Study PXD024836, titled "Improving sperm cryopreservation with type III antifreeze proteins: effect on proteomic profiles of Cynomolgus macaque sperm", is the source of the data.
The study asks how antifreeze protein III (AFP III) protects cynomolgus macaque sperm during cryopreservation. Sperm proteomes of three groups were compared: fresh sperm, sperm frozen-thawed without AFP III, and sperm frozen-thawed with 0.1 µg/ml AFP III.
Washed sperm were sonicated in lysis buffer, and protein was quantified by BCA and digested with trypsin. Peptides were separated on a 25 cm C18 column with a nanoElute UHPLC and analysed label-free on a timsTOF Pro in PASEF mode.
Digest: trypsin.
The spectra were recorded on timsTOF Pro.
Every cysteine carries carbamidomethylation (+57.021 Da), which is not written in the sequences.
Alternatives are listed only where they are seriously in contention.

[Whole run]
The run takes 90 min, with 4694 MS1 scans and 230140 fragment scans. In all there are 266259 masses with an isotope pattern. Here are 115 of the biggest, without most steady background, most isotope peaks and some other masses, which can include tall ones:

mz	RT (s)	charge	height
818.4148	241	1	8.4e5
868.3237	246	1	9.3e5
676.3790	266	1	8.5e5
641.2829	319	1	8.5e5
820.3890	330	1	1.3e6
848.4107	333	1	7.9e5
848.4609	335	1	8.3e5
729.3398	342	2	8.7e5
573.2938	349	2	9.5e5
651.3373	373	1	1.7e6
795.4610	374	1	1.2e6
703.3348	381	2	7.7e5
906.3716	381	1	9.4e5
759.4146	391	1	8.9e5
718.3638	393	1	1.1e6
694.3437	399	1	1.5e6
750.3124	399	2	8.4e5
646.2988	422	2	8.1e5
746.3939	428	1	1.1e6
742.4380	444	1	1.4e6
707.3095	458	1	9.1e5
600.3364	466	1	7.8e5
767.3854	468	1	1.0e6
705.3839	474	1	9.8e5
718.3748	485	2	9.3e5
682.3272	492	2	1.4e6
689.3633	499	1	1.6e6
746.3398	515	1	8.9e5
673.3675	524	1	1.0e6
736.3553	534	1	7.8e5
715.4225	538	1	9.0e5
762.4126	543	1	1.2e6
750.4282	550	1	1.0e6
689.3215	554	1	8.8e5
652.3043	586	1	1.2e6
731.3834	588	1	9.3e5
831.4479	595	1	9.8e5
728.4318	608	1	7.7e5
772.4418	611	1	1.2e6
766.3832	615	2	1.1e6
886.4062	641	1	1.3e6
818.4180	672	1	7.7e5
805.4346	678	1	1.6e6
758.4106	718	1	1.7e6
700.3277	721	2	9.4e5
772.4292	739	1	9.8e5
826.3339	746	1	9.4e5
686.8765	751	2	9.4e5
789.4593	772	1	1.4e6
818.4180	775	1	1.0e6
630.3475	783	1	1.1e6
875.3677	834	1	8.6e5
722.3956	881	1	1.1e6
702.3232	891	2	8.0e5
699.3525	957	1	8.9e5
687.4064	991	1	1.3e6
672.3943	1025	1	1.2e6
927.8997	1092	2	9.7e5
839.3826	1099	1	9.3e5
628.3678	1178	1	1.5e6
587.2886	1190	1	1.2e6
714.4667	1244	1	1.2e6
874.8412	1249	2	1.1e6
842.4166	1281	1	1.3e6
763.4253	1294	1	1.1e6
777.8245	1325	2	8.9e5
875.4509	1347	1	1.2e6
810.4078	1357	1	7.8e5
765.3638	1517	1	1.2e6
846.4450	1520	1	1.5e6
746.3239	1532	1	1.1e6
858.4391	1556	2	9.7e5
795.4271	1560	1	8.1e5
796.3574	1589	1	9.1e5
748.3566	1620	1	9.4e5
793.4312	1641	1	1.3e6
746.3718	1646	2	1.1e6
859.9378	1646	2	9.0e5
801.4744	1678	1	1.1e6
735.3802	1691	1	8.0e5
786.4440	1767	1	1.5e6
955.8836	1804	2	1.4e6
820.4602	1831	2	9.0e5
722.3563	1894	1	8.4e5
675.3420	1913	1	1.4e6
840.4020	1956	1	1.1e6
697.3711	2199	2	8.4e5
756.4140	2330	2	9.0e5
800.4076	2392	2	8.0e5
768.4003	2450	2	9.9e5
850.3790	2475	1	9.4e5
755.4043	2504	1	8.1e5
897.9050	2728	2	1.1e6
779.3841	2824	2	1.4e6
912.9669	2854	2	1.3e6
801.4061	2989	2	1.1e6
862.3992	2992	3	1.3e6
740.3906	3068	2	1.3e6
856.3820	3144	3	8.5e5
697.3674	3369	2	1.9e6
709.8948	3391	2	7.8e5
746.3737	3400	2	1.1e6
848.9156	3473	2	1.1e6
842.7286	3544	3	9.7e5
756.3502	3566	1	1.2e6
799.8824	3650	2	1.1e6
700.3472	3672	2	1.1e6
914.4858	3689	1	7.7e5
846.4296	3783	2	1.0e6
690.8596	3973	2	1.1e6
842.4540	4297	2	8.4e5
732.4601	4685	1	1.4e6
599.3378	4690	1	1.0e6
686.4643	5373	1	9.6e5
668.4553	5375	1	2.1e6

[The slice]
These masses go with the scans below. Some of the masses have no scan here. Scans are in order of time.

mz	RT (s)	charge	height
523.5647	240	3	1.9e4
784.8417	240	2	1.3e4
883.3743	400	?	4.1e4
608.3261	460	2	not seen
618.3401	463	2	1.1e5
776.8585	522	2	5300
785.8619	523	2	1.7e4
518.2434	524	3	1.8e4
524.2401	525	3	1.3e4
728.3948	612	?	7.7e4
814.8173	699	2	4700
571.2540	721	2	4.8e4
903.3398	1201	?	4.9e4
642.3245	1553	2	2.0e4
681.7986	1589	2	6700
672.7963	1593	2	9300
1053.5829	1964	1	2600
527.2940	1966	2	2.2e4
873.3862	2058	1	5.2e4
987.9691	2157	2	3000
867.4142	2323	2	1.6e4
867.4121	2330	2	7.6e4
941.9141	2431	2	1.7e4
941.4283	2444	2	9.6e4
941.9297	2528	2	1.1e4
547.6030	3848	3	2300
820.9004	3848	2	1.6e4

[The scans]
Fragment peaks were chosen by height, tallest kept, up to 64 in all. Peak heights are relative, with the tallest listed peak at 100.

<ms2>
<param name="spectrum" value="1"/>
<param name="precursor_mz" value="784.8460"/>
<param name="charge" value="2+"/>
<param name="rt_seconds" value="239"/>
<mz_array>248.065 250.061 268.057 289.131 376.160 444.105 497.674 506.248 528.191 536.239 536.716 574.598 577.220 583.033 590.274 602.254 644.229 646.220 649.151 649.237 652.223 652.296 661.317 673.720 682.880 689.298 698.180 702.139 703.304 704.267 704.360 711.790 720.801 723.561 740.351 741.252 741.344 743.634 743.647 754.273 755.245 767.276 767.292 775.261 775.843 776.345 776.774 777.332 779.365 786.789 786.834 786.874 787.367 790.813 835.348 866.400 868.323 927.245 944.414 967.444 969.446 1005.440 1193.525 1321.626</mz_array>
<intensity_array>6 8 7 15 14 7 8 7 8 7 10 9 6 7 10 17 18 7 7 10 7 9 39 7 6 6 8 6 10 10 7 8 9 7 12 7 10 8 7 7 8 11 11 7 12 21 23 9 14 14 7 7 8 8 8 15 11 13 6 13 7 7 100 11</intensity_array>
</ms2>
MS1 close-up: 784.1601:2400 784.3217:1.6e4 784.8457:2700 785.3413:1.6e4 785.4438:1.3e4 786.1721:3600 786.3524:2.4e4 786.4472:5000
Peak labels:
y7 779.365
y8 866.400
y9 967.444
y11 1193.525
y12 1321.626
y12^2+ 661.317
y13^2+ 741.344
b2 248.065
b3 376.160
b5 602.254
b6 703.304
b9 944.414
b13^2+ 711.790
parent-H2O^2+ 775.843
parent-NH3^2+ 776.345
internal CK 289.131
Best hit: SCKPETSGPPHEDK
Confidence: 0.99

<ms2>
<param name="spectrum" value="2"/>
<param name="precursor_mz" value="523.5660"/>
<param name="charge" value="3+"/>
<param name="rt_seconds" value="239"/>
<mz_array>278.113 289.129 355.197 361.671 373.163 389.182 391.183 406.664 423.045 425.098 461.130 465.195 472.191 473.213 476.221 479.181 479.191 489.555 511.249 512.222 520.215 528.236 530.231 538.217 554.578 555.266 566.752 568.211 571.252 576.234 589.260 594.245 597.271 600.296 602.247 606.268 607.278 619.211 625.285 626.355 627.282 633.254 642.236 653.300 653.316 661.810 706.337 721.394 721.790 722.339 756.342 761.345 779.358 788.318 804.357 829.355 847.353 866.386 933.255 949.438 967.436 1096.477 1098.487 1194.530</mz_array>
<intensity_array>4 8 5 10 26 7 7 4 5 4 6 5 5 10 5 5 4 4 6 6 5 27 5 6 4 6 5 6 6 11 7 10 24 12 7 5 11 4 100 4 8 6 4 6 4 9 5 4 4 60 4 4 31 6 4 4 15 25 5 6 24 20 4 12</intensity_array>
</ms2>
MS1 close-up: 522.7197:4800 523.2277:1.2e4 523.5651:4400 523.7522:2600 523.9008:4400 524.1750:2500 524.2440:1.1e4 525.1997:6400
The same neutral mass as scan 1, in a different charge state and at about the same time. The peaks in common include scan 1's b5, y7, y8 and y9.
Peak labels:
y3 391.183
y4 528.236
y5 625.285
y6 722.339
y6^2+ 361.671
y7 779.358
y8 866.386
y9 967.436
y10 1096.477
y11^2+ 597.271
b4 473.213
b5 602.247
b8 847.353
y3-H2O 373.163
y5-H2O 607.278
y7-H2O 761.345
y9-H2O 949.438
b10-H2O^2+ 512.222
internal CK 289.129
internal PHED 479.181
internal PPHED 576.234
Best hit: SCKPETSGPPHEDK
Confidence: 0.99

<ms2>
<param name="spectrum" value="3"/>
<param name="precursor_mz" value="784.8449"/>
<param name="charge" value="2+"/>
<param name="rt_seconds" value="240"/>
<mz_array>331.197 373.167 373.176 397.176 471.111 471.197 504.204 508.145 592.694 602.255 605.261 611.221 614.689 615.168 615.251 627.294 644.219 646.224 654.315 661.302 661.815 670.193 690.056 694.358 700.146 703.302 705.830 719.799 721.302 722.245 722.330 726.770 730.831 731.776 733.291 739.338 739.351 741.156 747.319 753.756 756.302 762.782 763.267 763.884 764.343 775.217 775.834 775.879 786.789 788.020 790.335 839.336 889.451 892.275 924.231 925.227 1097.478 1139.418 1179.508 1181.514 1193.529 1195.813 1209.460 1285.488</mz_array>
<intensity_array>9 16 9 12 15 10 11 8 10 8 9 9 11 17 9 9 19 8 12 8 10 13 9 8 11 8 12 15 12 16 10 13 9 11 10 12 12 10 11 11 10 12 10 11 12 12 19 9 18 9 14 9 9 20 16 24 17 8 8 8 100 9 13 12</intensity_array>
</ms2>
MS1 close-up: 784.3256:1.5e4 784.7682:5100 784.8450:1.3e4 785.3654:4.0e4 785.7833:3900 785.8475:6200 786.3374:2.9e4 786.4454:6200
Same precursor as scan 1 and at about the same time. Recurring here: that scan's b5, b6 and y11.
Peak labels:
y11 1193.529
b5 602.255
b6 703.302
b7 790.335
y3-H2O 373.176
parent-H2O^2+ 775.834
Best hit: SCKPETSGPPHEDK
Confidence: 0.90

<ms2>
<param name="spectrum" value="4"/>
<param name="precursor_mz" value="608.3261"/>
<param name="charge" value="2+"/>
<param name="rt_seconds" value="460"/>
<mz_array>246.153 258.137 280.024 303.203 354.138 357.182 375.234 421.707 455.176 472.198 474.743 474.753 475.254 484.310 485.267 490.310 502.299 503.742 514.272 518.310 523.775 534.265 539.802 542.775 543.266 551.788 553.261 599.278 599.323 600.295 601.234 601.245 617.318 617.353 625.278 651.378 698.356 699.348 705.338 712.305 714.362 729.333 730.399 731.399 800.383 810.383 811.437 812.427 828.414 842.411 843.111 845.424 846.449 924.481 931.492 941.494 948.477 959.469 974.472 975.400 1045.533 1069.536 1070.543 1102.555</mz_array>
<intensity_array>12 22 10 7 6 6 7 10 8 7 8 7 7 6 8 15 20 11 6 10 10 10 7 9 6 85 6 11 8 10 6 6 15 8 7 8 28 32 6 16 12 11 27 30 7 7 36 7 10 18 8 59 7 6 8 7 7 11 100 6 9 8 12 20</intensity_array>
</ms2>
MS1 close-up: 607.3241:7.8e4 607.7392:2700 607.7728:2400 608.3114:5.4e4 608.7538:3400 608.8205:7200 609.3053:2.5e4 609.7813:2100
Peak labels:
y4 502.299
y5 617.318
y6 730.399
y7 845.424
y8 974.472
y9 1102.555
y9^2+ 551.788
b6 714.362
b7 842.411
b7^2+ 421.707
b8 941.494
b9 1069.536
y4-NH3 485.267
y5-NH3 600.295
y7-NH3 828.414
y9-H2O^2+ 542.775
y9-NH3^2+ 543.266
b8-NH3 924.481
parent-H2O^2+ 599.323
internal DLDQ 472.198
Best hit: IKEDLDQVQK
Confidence: 0.99

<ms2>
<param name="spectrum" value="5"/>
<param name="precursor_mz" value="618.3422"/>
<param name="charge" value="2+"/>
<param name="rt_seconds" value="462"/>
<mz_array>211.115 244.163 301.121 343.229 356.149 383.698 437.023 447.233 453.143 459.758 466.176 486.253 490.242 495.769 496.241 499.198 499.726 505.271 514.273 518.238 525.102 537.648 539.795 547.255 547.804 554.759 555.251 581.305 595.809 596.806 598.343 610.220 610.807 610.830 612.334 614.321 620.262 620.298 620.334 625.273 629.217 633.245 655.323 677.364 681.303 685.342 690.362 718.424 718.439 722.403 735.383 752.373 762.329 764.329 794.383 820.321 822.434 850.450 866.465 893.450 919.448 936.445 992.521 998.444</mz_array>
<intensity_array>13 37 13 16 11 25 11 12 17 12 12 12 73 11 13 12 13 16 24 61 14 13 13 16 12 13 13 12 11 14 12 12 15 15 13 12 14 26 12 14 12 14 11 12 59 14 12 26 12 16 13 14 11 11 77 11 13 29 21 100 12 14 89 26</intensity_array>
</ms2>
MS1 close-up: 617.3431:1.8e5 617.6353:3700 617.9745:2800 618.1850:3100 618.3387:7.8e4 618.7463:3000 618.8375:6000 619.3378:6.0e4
Peak labels:
y2 244.163
y3 343.229
y6 718.439
b5 518.238
b6 681.303
b7 794.383
b8 893.450
b8^2+ 447.233
b9 992.521
a5 490.242
Best hit: AATHHYLVVPK
Confidence: 0.98

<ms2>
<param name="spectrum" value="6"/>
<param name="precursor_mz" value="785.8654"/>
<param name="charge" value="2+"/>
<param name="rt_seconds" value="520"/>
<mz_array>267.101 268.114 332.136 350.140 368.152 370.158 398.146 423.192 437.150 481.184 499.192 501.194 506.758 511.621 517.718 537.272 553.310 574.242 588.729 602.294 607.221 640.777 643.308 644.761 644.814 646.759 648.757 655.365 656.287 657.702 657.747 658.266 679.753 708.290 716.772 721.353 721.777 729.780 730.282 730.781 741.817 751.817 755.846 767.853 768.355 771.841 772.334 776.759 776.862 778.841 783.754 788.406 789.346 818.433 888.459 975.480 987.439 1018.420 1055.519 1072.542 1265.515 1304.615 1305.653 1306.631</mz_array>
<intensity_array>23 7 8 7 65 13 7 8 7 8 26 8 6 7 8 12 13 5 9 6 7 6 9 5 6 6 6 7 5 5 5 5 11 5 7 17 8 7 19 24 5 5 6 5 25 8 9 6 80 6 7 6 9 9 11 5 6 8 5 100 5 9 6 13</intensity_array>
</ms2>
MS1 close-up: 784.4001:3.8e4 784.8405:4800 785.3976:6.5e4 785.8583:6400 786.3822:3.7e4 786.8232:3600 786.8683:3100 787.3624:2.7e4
Peak labels:
y4 553.310
y7 888.459
y9 1072.542
y10^2+ 602.294
y12^2+ 721.353
b3 368.152
b4 499.192
b9 1018.420
y9-NH3 1055.519
b3-H2O 350.140
b4-H2O 481.184
b11-H2O 1265.515
parent-H2O^2+ 776.862
Best hit: EHTMPSAYTQHLR
Confidence: 0.90

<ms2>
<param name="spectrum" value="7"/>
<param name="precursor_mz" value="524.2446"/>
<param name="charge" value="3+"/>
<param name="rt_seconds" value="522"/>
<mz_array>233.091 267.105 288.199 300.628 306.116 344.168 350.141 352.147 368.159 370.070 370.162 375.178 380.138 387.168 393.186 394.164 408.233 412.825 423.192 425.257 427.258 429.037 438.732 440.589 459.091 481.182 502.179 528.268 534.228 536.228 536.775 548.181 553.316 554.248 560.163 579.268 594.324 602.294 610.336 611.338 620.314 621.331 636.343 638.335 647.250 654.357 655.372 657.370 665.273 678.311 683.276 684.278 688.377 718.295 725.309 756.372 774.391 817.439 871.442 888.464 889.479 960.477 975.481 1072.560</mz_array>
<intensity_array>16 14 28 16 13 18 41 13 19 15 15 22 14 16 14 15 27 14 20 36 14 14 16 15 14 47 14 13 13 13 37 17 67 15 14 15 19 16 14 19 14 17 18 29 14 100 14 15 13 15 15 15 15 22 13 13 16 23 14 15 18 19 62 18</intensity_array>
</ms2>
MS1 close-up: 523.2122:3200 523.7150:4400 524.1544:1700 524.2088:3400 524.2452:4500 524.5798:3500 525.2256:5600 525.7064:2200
The same neutral mass as scan 6, at another charge and at about the same time. Shared peaks include scan 6's b3, y4, y7, y9 and y10^2+.
Peak labels:
y2 288.199
y3 425.257
y4 553.316
y5 654.357
y6 817.439
y7 888.464
y8 975.481
y9 1072.560
y9^2+ 536.775
y10^2+ 602.294
b2 267.105
b3 368.159
b6 683.276
y3-NH3 408.233
y5-H2O 636.343
y7-NH3 871.442
y9-NH3^2+ 528.268
b3-H2O 350.141
b4-H2O 481.182
b6-H2O 665.273
internal TM 233.091
internal MPSA 387.168
Best hit: EHTMPSAYTQHLR
Confidence: 0.99

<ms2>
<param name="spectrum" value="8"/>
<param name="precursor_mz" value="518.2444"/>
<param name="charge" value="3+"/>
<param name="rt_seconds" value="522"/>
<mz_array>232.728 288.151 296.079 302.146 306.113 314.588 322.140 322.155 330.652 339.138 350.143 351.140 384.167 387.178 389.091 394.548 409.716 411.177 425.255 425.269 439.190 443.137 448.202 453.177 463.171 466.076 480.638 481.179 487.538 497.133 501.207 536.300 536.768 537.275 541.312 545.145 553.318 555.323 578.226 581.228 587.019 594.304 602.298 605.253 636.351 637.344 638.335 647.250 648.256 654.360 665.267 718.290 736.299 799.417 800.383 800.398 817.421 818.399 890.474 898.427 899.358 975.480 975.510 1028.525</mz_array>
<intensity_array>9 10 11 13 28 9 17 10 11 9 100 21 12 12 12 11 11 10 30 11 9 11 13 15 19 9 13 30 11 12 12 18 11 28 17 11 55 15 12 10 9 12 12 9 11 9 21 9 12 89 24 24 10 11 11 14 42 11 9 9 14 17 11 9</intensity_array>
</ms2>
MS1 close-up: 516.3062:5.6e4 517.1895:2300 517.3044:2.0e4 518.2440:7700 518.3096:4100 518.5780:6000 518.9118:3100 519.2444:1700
Relative to scan 7, this peptide measures about 18.00 Da lighter. The peaks in common include that scan's y3, y4, y5, y6, y9^2+ and y10^2+. Shifted by that mass: that scan's b6 to 665.267.
Peak labels:
y3 425.269
y4 553.318
y5 654.360
y6 817.421
y8 975.510
y9^2+ 536.768
y10^2+ 602.298
b3 350.143
b4 481.179
b5 578.226
b6 665.267
b7 736.299
b8 899.358
y4-NH3 536.300
y5-H2O 636.351
y5-NH3 637.344
y6-H2O 799.417
y6-NH3 800.398
b4-H2O 463.171
b6-H2O 647.250
b7-H2O 718.290
a3 322.155
Best hit: [-18.0106]-EHTMPSAYTQHLR
Confidence: 0.75

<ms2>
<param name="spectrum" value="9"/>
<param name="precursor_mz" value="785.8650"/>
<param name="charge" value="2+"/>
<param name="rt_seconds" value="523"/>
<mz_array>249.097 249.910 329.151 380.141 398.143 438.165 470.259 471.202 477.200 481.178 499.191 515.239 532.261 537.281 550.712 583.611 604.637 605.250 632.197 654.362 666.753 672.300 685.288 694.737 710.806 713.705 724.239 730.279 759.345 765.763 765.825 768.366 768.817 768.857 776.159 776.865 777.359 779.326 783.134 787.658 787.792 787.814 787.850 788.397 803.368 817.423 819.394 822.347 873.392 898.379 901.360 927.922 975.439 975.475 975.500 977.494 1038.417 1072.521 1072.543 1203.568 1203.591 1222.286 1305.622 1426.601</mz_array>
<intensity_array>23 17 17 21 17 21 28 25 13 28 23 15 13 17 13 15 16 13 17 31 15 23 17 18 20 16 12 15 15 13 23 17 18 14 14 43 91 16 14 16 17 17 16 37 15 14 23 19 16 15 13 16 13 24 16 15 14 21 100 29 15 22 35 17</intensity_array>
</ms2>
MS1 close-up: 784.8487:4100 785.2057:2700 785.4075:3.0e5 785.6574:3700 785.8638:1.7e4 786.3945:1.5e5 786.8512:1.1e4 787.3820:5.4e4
The same neutral mass as scan 7, at another charge and at about the same time. The peaks in common include scan 7's y5, y6, y8 and y9.
Peak labels:
y5 654.362
y6 817.423
y8 975.500
y9 1072.543
y10 1203.591
b4 499.191
b2-H2O 249.097
b4-H2O 481.178
parent-H2O^2+ 776.865
parent-NH3^2+ 777.359
Best hit: EHTMPSAYTQHLR
Confidence: 0.90

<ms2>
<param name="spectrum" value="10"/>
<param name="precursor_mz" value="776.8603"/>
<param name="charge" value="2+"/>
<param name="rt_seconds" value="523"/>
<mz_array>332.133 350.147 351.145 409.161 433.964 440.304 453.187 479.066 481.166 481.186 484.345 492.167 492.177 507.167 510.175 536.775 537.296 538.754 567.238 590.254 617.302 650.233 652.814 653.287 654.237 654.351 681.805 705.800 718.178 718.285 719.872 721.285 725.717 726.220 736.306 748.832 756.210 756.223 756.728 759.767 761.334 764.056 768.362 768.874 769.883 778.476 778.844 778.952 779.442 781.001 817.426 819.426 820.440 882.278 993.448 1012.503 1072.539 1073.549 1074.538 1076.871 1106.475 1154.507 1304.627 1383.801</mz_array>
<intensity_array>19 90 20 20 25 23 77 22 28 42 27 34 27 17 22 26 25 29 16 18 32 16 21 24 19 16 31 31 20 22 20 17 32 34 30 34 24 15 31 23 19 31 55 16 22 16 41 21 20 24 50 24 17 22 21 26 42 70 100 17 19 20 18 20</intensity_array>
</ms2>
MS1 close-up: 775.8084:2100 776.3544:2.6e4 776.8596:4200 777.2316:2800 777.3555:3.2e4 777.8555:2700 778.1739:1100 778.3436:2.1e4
Peak labels: no ion series assigned
Best hit: unidentified

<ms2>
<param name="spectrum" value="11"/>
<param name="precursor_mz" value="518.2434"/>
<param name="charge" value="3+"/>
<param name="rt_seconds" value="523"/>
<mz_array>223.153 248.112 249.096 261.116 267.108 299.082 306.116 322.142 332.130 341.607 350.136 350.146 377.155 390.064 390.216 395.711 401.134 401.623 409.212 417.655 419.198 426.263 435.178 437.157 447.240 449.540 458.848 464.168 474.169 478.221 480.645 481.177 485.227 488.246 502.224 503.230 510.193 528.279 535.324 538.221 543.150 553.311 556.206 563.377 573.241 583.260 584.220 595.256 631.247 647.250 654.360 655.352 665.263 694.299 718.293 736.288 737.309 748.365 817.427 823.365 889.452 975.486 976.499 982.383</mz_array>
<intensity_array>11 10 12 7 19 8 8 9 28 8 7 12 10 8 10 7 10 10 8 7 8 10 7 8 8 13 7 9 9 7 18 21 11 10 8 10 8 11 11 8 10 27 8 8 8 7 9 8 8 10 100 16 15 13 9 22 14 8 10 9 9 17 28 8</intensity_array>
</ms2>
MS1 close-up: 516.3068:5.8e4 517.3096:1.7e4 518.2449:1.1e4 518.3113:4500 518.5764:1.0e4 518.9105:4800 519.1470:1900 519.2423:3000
Relative to scan 7, the neutral mass is about 18.00 Da lighter. The peaks in common include that scan's y4, y5, y6 and y8. Moved by the same mass: scan 7's b2 to 249.096, b3 to 350.146, b6 to 665.263.
Peak labels:
y4 553.311
y5 654.360
y6 817.427
y6^2+ 409.212
y8 975.486
y8^2+ 488.246
b2 249.096
b3 350.146
b4 481.177
b6 665.263
b7 736.288
b3-H2O 332.130
b6-H2O 647.250
b7-H2O 718.293
b9-H2O 982.383
a3 322.142
Best hit: [-18.0106]-EHTMPSAYTQHLR
Confidence: 0.60

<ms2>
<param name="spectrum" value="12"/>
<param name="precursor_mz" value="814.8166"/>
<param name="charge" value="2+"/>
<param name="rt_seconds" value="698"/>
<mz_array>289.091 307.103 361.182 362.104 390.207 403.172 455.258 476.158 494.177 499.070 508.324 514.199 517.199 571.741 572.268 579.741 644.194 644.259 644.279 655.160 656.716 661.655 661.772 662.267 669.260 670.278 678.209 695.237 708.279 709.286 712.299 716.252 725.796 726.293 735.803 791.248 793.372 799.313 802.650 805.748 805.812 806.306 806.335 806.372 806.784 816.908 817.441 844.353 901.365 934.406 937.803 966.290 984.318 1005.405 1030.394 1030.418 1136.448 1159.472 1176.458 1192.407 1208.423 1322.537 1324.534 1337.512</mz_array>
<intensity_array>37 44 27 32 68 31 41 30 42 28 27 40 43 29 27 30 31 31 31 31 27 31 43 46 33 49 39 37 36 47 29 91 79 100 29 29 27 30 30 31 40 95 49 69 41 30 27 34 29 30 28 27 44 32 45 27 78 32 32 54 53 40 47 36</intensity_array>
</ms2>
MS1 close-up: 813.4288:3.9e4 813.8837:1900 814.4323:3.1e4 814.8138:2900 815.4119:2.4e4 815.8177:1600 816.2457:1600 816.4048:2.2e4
Peak labels:
y2 307.103
y5 695.237
y9 1208.423
b6 806.335
b7 934.406
b9 1136.448
b10 1322.537
b10^2+ 661.772
b11^2+ 725.796
y2-H2O 289.091
y3-NH3 476.158
y5-NH3 678.209
y7-NH3 966.290
parent-H2O^2+ 805.812
parent-NH3^2+ 806.306
internal PQCQ 514.199
internal QSDW 517.199
internal PQCQSD 716.252
b11^2+ isotope 726.293
Best hit: YEKPQCQSDWQC
Confidence: 0.99

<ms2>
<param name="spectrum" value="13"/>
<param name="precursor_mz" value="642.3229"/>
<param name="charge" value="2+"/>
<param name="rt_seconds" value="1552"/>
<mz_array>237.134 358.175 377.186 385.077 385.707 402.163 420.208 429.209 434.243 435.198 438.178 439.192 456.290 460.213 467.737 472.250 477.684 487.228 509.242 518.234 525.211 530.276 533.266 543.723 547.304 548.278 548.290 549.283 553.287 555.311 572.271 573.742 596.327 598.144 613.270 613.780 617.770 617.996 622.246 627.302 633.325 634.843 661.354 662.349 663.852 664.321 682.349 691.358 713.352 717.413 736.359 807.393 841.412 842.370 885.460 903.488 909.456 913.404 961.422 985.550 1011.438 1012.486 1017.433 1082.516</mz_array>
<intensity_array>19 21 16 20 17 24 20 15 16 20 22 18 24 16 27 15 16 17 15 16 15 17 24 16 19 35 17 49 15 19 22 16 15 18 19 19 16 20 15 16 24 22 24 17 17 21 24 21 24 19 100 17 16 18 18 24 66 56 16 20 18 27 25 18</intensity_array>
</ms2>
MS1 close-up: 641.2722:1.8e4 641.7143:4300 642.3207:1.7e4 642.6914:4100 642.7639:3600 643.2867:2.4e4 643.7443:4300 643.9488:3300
Peak labels:
y4 420.208
y7 691.358
y9 909.456
b7 664.321
parent-H2O^2+ 633.325
Best hit: SSTVFAAVTTDGK
Confidence: 0.45

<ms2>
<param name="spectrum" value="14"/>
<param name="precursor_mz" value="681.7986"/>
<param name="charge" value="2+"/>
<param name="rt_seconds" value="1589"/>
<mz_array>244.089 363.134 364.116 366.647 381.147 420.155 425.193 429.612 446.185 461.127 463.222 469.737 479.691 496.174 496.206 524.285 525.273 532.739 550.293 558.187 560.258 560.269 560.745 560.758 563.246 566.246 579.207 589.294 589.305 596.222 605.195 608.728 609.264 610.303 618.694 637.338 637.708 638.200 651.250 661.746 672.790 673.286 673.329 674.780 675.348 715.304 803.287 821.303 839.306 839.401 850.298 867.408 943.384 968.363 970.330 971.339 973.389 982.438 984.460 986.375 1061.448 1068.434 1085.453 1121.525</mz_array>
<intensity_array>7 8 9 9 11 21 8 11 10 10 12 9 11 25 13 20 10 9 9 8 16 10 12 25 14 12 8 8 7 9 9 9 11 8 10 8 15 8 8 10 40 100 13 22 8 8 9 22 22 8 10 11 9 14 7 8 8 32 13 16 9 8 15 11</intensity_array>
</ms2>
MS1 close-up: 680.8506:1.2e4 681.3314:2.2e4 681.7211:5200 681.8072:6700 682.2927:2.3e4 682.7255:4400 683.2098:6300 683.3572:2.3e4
Peak labels:
y4 524.285
y7 867.408
y8 982.438
y9^2+ 560.258
b2 244.089
b3 381.147
b4 496.174
b5 609.264
b7 839.306
b7^2+ 420.155
b8 986.375
b9 1085.453
b3-H2O 363.134
b3-NH3 364.116
b7-H2O 821.303
b8-H2O 968.363
b9-NH3 1068.434
parent-H2O^2+ 672.790
parent-NH3^2+ 673.286
Best hit: ENHDIDDFVMK
Confidence: 0.99

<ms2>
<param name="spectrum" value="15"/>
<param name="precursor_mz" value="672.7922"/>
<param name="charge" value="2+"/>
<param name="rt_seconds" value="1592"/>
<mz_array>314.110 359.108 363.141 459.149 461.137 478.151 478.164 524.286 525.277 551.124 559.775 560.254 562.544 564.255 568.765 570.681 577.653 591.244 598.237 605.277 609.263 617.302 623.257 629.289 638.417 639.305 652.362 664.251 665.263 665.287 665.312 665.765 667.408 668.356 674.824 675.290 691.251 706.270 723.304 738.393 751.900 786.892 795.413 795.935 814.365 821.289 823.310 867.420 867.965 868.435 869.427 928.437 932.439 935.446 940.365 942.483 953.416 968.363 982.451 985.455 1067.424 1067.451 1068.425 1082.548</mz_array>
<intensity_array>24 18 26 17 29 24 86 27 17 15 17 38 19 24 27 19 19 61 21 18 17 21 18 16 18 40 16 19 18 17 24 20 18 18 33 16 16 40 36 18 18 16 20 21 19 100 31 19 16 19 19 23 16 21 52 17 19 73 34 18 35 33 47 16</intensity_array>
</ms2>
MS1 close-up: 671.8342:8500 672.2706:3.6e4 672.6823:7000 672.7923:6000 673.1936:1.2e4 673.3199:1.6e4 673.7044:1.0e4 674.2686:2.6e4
Compared with scan 14, the neutral mass is about 18.01 Da lighter. Recurring here: that scan's y4, y7, y8 and y9^2+. Moved by the same mass: scan 14's b3 to 363.141, b4 to 478.164, b5 to 591.244, b7 to 821.289, b8 to 968.363.
Peak labels:
y4 524.286
y5 639.305
y7 867.420
y8 982.451
y9^2+ 560.254
b3 363.141
b4 478.164
b5 591.244
b6 706.270
b7 821.289
b8 968.363
b9 1067.451
b4-NH3 461.137
a8 940.365
Best hit: [-18.0106]-ENHDIDDFVMK
Confidence: 0.70

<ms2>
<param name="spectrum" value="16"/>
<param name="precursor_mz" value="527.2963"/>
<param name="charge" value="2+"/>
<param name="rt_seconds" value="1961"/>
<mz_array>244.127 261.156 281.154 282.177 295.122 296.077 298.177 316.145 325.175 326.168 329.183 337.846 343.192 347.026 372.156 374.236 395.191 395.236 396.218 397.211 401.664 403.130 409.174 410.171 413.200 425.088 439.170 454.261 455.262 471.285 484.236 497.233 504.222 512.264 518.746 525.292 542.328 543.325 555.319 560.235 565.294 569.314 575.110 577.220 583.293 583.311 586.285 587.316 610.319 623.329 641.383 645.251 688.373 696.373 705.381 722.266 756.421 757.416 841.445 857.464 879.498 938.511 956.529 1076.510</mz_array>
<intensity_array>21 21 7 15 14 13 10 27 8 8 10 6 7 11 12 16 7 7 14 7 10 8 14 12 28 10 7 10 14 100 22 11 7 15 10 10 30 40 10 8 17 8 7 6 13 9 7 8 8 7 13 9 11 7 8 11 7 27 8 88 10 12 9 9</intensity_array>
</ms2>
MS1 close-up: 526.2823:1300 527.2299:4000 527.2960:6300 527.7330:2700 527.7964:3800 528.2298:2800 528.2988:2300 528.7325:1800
Peak labels:
y2 261.156
y3 374.236
y4 471.285
y5 542.328
y6 641.383
y7 756.421
y8 857.464
y9 956.529
b3 298.177
b4 413.200
b5 512.264
b6 583.311
y2-NH3 244.127
y4-NH3 454.261
y5-NH3 525.292
y9-H2O 938.511
b4-H2O 395.191
b6-H2O 565.294
Best hit: PVTDVAPLNK
Confidence: 0.99

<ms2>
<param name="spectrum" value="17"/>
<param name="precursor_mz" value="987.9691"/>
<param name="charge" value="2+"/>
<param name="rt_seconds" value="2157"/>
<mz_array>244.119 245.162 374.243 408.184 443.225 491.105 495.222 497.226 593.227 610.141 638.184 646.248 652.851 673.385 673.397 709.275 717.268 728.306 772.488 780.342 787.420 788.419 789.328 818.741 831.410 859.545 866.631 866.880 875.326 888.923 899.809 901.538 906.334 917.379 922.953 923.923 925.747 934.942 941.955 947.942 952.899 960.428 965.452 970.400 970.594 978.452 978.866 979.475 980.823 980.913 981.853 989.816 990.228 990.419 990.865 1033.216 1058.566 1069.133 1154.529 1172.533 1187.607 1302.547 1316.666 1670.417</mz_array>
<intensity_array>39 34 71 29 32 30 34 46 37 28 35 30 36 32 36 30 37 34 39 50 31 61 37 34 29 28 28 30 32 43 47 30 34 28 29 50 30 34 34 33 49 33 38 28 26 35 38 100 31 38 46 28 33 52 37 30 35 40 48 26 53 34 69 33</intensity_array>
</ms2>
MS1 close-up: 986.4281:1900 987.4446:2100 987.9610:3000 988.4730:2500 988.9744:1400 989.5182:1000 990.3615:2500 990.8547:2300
Peak labels:
y6 673.385
b13 1302.547
parent-NH3^2+ 979.475
Best hit: DPSSGSVAEMNNLLDNIAK
Confidence: 0.60
Alternatives: MEDVETASRGASPLQEVR [0.10]
Another sequence also explains some of the peaks.

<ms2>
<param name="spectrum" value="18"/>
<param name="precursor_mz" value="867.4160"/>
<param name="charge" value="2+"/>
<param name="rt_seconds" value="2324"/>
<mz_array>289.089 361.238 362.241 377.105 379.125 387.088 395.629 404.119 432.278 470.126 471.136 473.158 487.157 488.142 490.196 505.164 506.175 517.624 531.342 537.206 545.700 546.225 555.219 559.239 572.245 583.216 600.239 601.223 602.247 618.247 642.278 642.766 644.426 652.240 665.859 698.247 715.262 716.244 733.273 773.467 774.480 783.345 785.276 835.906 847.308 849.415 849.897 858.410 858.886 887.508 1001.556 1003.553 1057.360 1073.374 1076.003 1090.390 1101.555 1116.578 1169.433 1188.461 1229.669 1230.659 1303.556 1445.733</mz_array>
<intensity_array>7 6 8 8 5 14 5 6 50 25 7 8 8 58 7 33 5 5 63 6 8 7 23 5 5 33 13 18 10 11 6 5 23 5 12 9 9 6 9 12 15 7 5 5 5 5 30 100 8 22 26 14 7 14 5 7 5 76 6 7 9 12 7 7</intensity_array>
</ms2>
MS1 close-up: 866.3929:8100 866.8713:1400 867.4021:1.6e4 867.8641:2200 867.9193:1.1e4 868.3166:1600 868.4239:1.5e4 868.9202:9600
Peak labels:
y3 361.238
y4 432.278
y5 531.342
y6 644.426
y7 773.467
y8 887.508
y9 1001.556
y10 1116.578
y11 1229.669
y12^2+ 665.859
y13 1445.733
b2 289.089
b3 404.119
b4 505.164
b5 618.247
b6 733.273
b7 847.308
b9 1090.390
b3-NH3 387.088
b4-H2O 487.157
b4-NH3 488.142
b5-H2O 600.239
b5-NH3 601.223
b6-H2O 715.262
b6-NH3 716.244
b9-NH3 1073.374
parent-H2O^2+ 858.410
parent-NH3^2+ 858.886
internal DNNE 473.158
Best hit: QCDTLDNNEIVATIK
Confidence: 0.99

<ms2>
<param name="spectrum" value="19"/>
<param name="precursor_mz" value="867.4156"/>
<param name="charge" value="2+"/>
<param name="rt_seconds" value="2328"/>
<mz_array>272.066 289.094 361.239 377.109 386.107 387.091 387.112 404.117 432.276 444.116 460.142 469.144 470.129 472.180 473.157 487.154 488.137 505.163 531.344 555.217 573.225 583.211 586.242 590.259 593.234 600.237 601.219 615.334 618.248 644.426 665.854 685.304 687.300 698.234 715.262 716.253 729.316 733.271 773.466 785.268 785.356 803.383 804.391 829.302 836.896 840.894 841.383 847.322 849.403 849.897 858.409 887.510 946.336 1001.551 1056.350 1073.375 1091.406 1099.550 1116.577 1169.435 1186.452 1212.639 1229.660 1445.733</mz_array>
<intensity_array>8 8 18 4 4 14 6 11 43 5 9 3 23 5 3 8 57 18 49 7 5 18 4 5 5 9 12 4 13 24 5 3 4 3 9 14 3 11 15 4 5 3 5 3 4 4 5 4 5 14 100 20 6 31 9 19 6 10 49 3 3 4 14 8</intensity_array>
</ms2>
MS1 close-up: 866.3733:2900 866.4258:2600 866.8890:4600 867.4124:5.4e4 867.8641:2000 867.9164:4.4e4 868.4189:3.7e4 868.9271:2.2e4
The same precursor as scan 18 and at about the same time. Shared peaks include that scan's y6, y7, y8, y9, y10, y11, y12^2+ and y13.
Peak labels:
y3 361.239
y4 432.276
y5 531.344
y6 644.426
y7 773.466
y8 887.510
y9 1001.551
y10 1116.577
y11 1229.660
y11^2+ 615.334
y12^2+ 665.854
y13 1445.733
y14^2+ 803.383
b2 289.094
b3 404.117
b4 505.163
b5 618.248
b6 733.271
b7 847.322
y10-NH3 1099.550
y11-NH3 1212.639
b2-NH3 272.066
b3-H2O 386.107
b3-NH3 387.091
b4-H2O 487.154
b4-NH3 488.137
b5-H2O 600.237
b5-NH3 601.219
b6-H2O 715.262
b6-NH3 716.253
b7-H2O 829.302
b9-NH3 1073.375
b10-NH3 1186.452
parent-H2O^2+ 858.409
internal CDT 377.109
internal DNNE 473.157
Best hit: QCDTLDNNEIVATIK
Confidence: 0.99

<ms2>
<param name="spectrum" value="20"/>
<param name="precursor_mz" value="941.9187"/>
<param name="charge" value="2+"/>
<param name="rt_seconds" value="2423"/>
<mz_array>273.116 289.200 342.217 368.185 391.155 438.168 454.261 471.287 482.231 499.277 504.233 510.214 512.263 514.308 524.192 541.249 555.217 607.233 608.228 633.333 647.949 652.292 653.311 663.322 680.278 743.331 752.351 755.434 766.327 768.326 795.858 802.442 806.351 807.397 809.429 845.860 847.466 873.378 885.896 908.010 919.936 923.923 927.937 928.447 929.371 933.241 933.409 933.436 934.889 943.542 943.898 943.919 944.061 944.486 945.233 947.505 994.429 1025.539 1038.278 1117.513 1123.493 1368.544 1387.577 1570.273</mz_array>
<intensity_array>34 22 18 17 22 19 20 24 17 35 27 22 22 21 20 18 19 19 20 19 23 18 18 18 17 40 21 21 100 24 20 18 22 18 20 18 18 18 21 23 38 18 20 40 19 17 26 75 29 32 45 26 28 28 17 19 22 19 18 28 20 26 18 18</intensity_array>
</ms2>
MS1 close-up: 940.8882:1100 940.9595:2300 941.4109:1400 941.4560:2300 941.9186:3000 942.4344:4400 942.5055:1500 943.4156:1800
Peak labels: no ion series assigned
Best hit: no confident match

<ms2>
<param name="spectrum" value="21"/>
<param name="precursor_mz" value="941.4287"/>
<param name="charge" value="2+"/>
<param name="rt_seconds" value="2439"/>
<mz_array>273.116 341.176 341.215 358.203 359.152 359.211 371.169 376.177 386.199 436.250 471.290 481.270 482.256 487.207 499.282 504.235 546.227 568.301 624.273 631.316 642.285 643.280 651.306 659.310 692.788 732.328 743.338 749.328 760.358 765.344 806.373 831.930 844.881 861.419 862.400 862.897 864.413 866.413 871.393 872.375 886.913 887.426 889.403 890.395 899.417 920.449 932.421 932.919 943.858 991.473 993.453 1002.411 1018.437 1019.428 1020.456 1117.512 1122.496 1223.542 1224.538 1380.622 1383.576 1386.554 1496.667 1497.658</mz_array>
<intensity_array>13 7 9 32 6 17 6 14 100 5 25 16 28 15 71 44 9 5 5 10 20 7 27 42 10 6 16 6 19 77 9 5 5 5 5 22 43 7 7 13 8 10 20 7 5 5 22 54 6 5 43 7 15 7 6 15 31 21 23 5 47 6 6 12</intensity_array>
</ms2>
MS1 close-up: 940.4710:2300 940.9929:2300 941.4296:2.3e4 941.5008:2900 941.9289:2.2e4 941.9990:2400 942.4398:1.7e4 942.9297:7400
Peak labels:
y3 376.177
y4 504.235
y5 651.306
y6 765.344
y7 864.413
y8 993.453
y9 1122.496
y10 1223.542
y11 1383.576
y12 1496.667
y14^2+ 862.400
b3 273.116
b4 386.199
b5 499.282
b6 659.310
b7 760.358
b8 889.403
b9 1018.437
b10 1117.512
y3-NH3 359.152
y4-NH3 487.207
b5-H2O 481.270
b5-NH3 482.256
b6-NH3 642.285
b7-NH3 743.338
b8-H2O 871.393
b8-NH3 872.375
a4 358.203
a5 471.290
a6 631.316
parent-H2O^2+ 932.421
parent-NH3^2+ 932.919
internal NLL 341.215
y10 isotope 1224.538
Best hit: SANLLCTEEVNFQNDK
Confidence: 0.99

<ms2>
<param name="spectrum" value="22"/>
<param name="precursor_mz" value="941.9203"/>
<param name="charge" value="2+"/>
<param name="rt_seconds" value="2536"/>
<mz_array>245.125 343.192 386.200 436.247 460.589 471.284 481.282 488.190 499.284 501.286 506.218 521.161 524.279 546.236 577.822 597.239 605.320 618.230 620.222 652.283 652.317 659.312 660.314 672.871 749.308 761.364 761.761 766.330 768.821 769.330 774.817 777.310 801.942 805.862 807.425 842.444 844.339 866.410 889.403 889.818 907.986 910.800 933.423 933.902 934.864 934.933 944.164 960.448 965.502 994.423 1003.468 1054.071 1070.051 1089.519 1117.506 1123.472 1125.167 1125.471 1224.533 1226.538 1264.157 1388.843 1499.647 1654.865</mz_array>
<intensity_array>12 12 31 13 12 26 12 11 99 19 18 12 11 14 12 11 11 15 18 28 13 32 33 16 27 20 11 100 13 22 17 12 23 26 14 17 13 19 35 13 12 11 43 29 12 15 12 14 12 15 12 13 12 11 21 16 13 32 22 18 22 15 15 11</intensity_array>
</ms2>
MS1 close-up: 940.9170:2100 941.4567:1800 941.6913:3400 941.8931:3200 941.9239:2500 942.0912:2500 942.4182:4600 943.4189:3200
Peak labels: no ion series assigned
Best hit: no confident match

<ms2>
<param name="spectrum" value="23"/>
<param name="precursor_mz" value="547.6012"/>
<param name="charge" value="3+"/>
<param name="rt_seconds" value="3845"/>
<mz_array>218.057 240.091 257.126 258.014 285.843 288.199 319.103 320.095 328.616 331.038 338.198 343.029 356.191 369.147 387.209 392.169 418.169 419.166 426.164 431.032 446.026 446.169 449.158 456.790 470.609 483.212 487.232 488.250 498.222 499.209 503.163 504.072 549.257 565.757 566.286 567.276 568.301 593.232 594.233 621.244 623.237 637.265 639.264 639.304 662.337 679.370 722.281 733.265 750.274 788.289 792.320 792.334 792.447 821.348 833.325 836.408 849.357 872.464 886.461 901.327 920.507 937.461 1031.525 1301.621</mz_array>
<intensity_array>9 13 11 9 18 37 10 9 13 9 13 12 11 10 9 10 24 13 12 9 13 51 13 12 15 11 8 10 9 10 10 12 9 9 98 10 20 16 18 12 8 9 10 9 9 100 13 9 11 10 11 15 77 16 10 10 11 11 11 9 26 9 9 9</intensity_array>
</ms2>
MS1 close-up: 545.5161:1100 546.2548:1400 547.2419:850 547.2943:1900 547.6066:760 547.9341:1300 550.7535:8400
Peak labels:
y2 288.199
y4 566.286
y5 679.370
y6 792.447
y7 920.507
b4 446.169
b5 593.232
b7 849.357
y4-NH3 549.257
y5-NH3 662.337
a4 418.169
a7 821.348
internal GC 218.057
Best hit: VEGCFQQLLYDIR
Confidence: 0.99

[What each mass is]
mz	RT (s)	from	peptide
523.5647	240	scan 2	SCKPETSGPPHEDK
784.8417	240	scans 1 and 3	SCKPETSGPPHEDK
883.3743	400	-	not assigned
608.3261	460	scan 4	IKEDLDQVQK
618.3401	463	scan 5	AATHHYLVVPK
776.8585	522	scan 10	not assigned
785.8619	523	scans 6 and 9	EHTMPSAYTQHLR
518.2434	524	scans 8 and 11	[-18.0106]-EHTMPSAYTQHLR (uncertain)
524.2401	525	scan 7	EHTMPSAYTQHLR
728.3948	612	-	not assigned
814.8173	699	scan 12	YEKPQCQSDWQC
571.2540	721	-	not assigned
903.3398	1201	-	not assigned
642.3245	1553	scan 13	SSTVFAAVTTDGK (only a guess)
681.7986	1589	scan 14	ENHDIDDFVMK
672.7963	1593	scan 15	[-18.0106]-ENHDIDDFVMK (uncertain)
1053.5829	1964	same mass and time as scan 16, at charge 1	PVTDVAPLNK
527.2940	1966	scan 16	PVTDVAPLNK
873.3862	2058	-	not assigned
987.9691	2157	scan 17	DPSSGSVAEMNNLLDNIAK (uncertain)
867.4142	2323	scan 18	QCDTLDNNEIVATIK
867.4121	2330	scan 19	QCDTLDNNEIVATIK
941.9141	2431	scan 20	not assigned
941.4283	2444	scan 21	SANLLCTEEVNFQNDK
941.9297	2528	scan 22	not assigned
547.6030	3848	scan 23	VEGCFQQLLYDIR
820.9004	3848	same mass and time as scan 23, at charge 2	VEGCFQQLLYDIR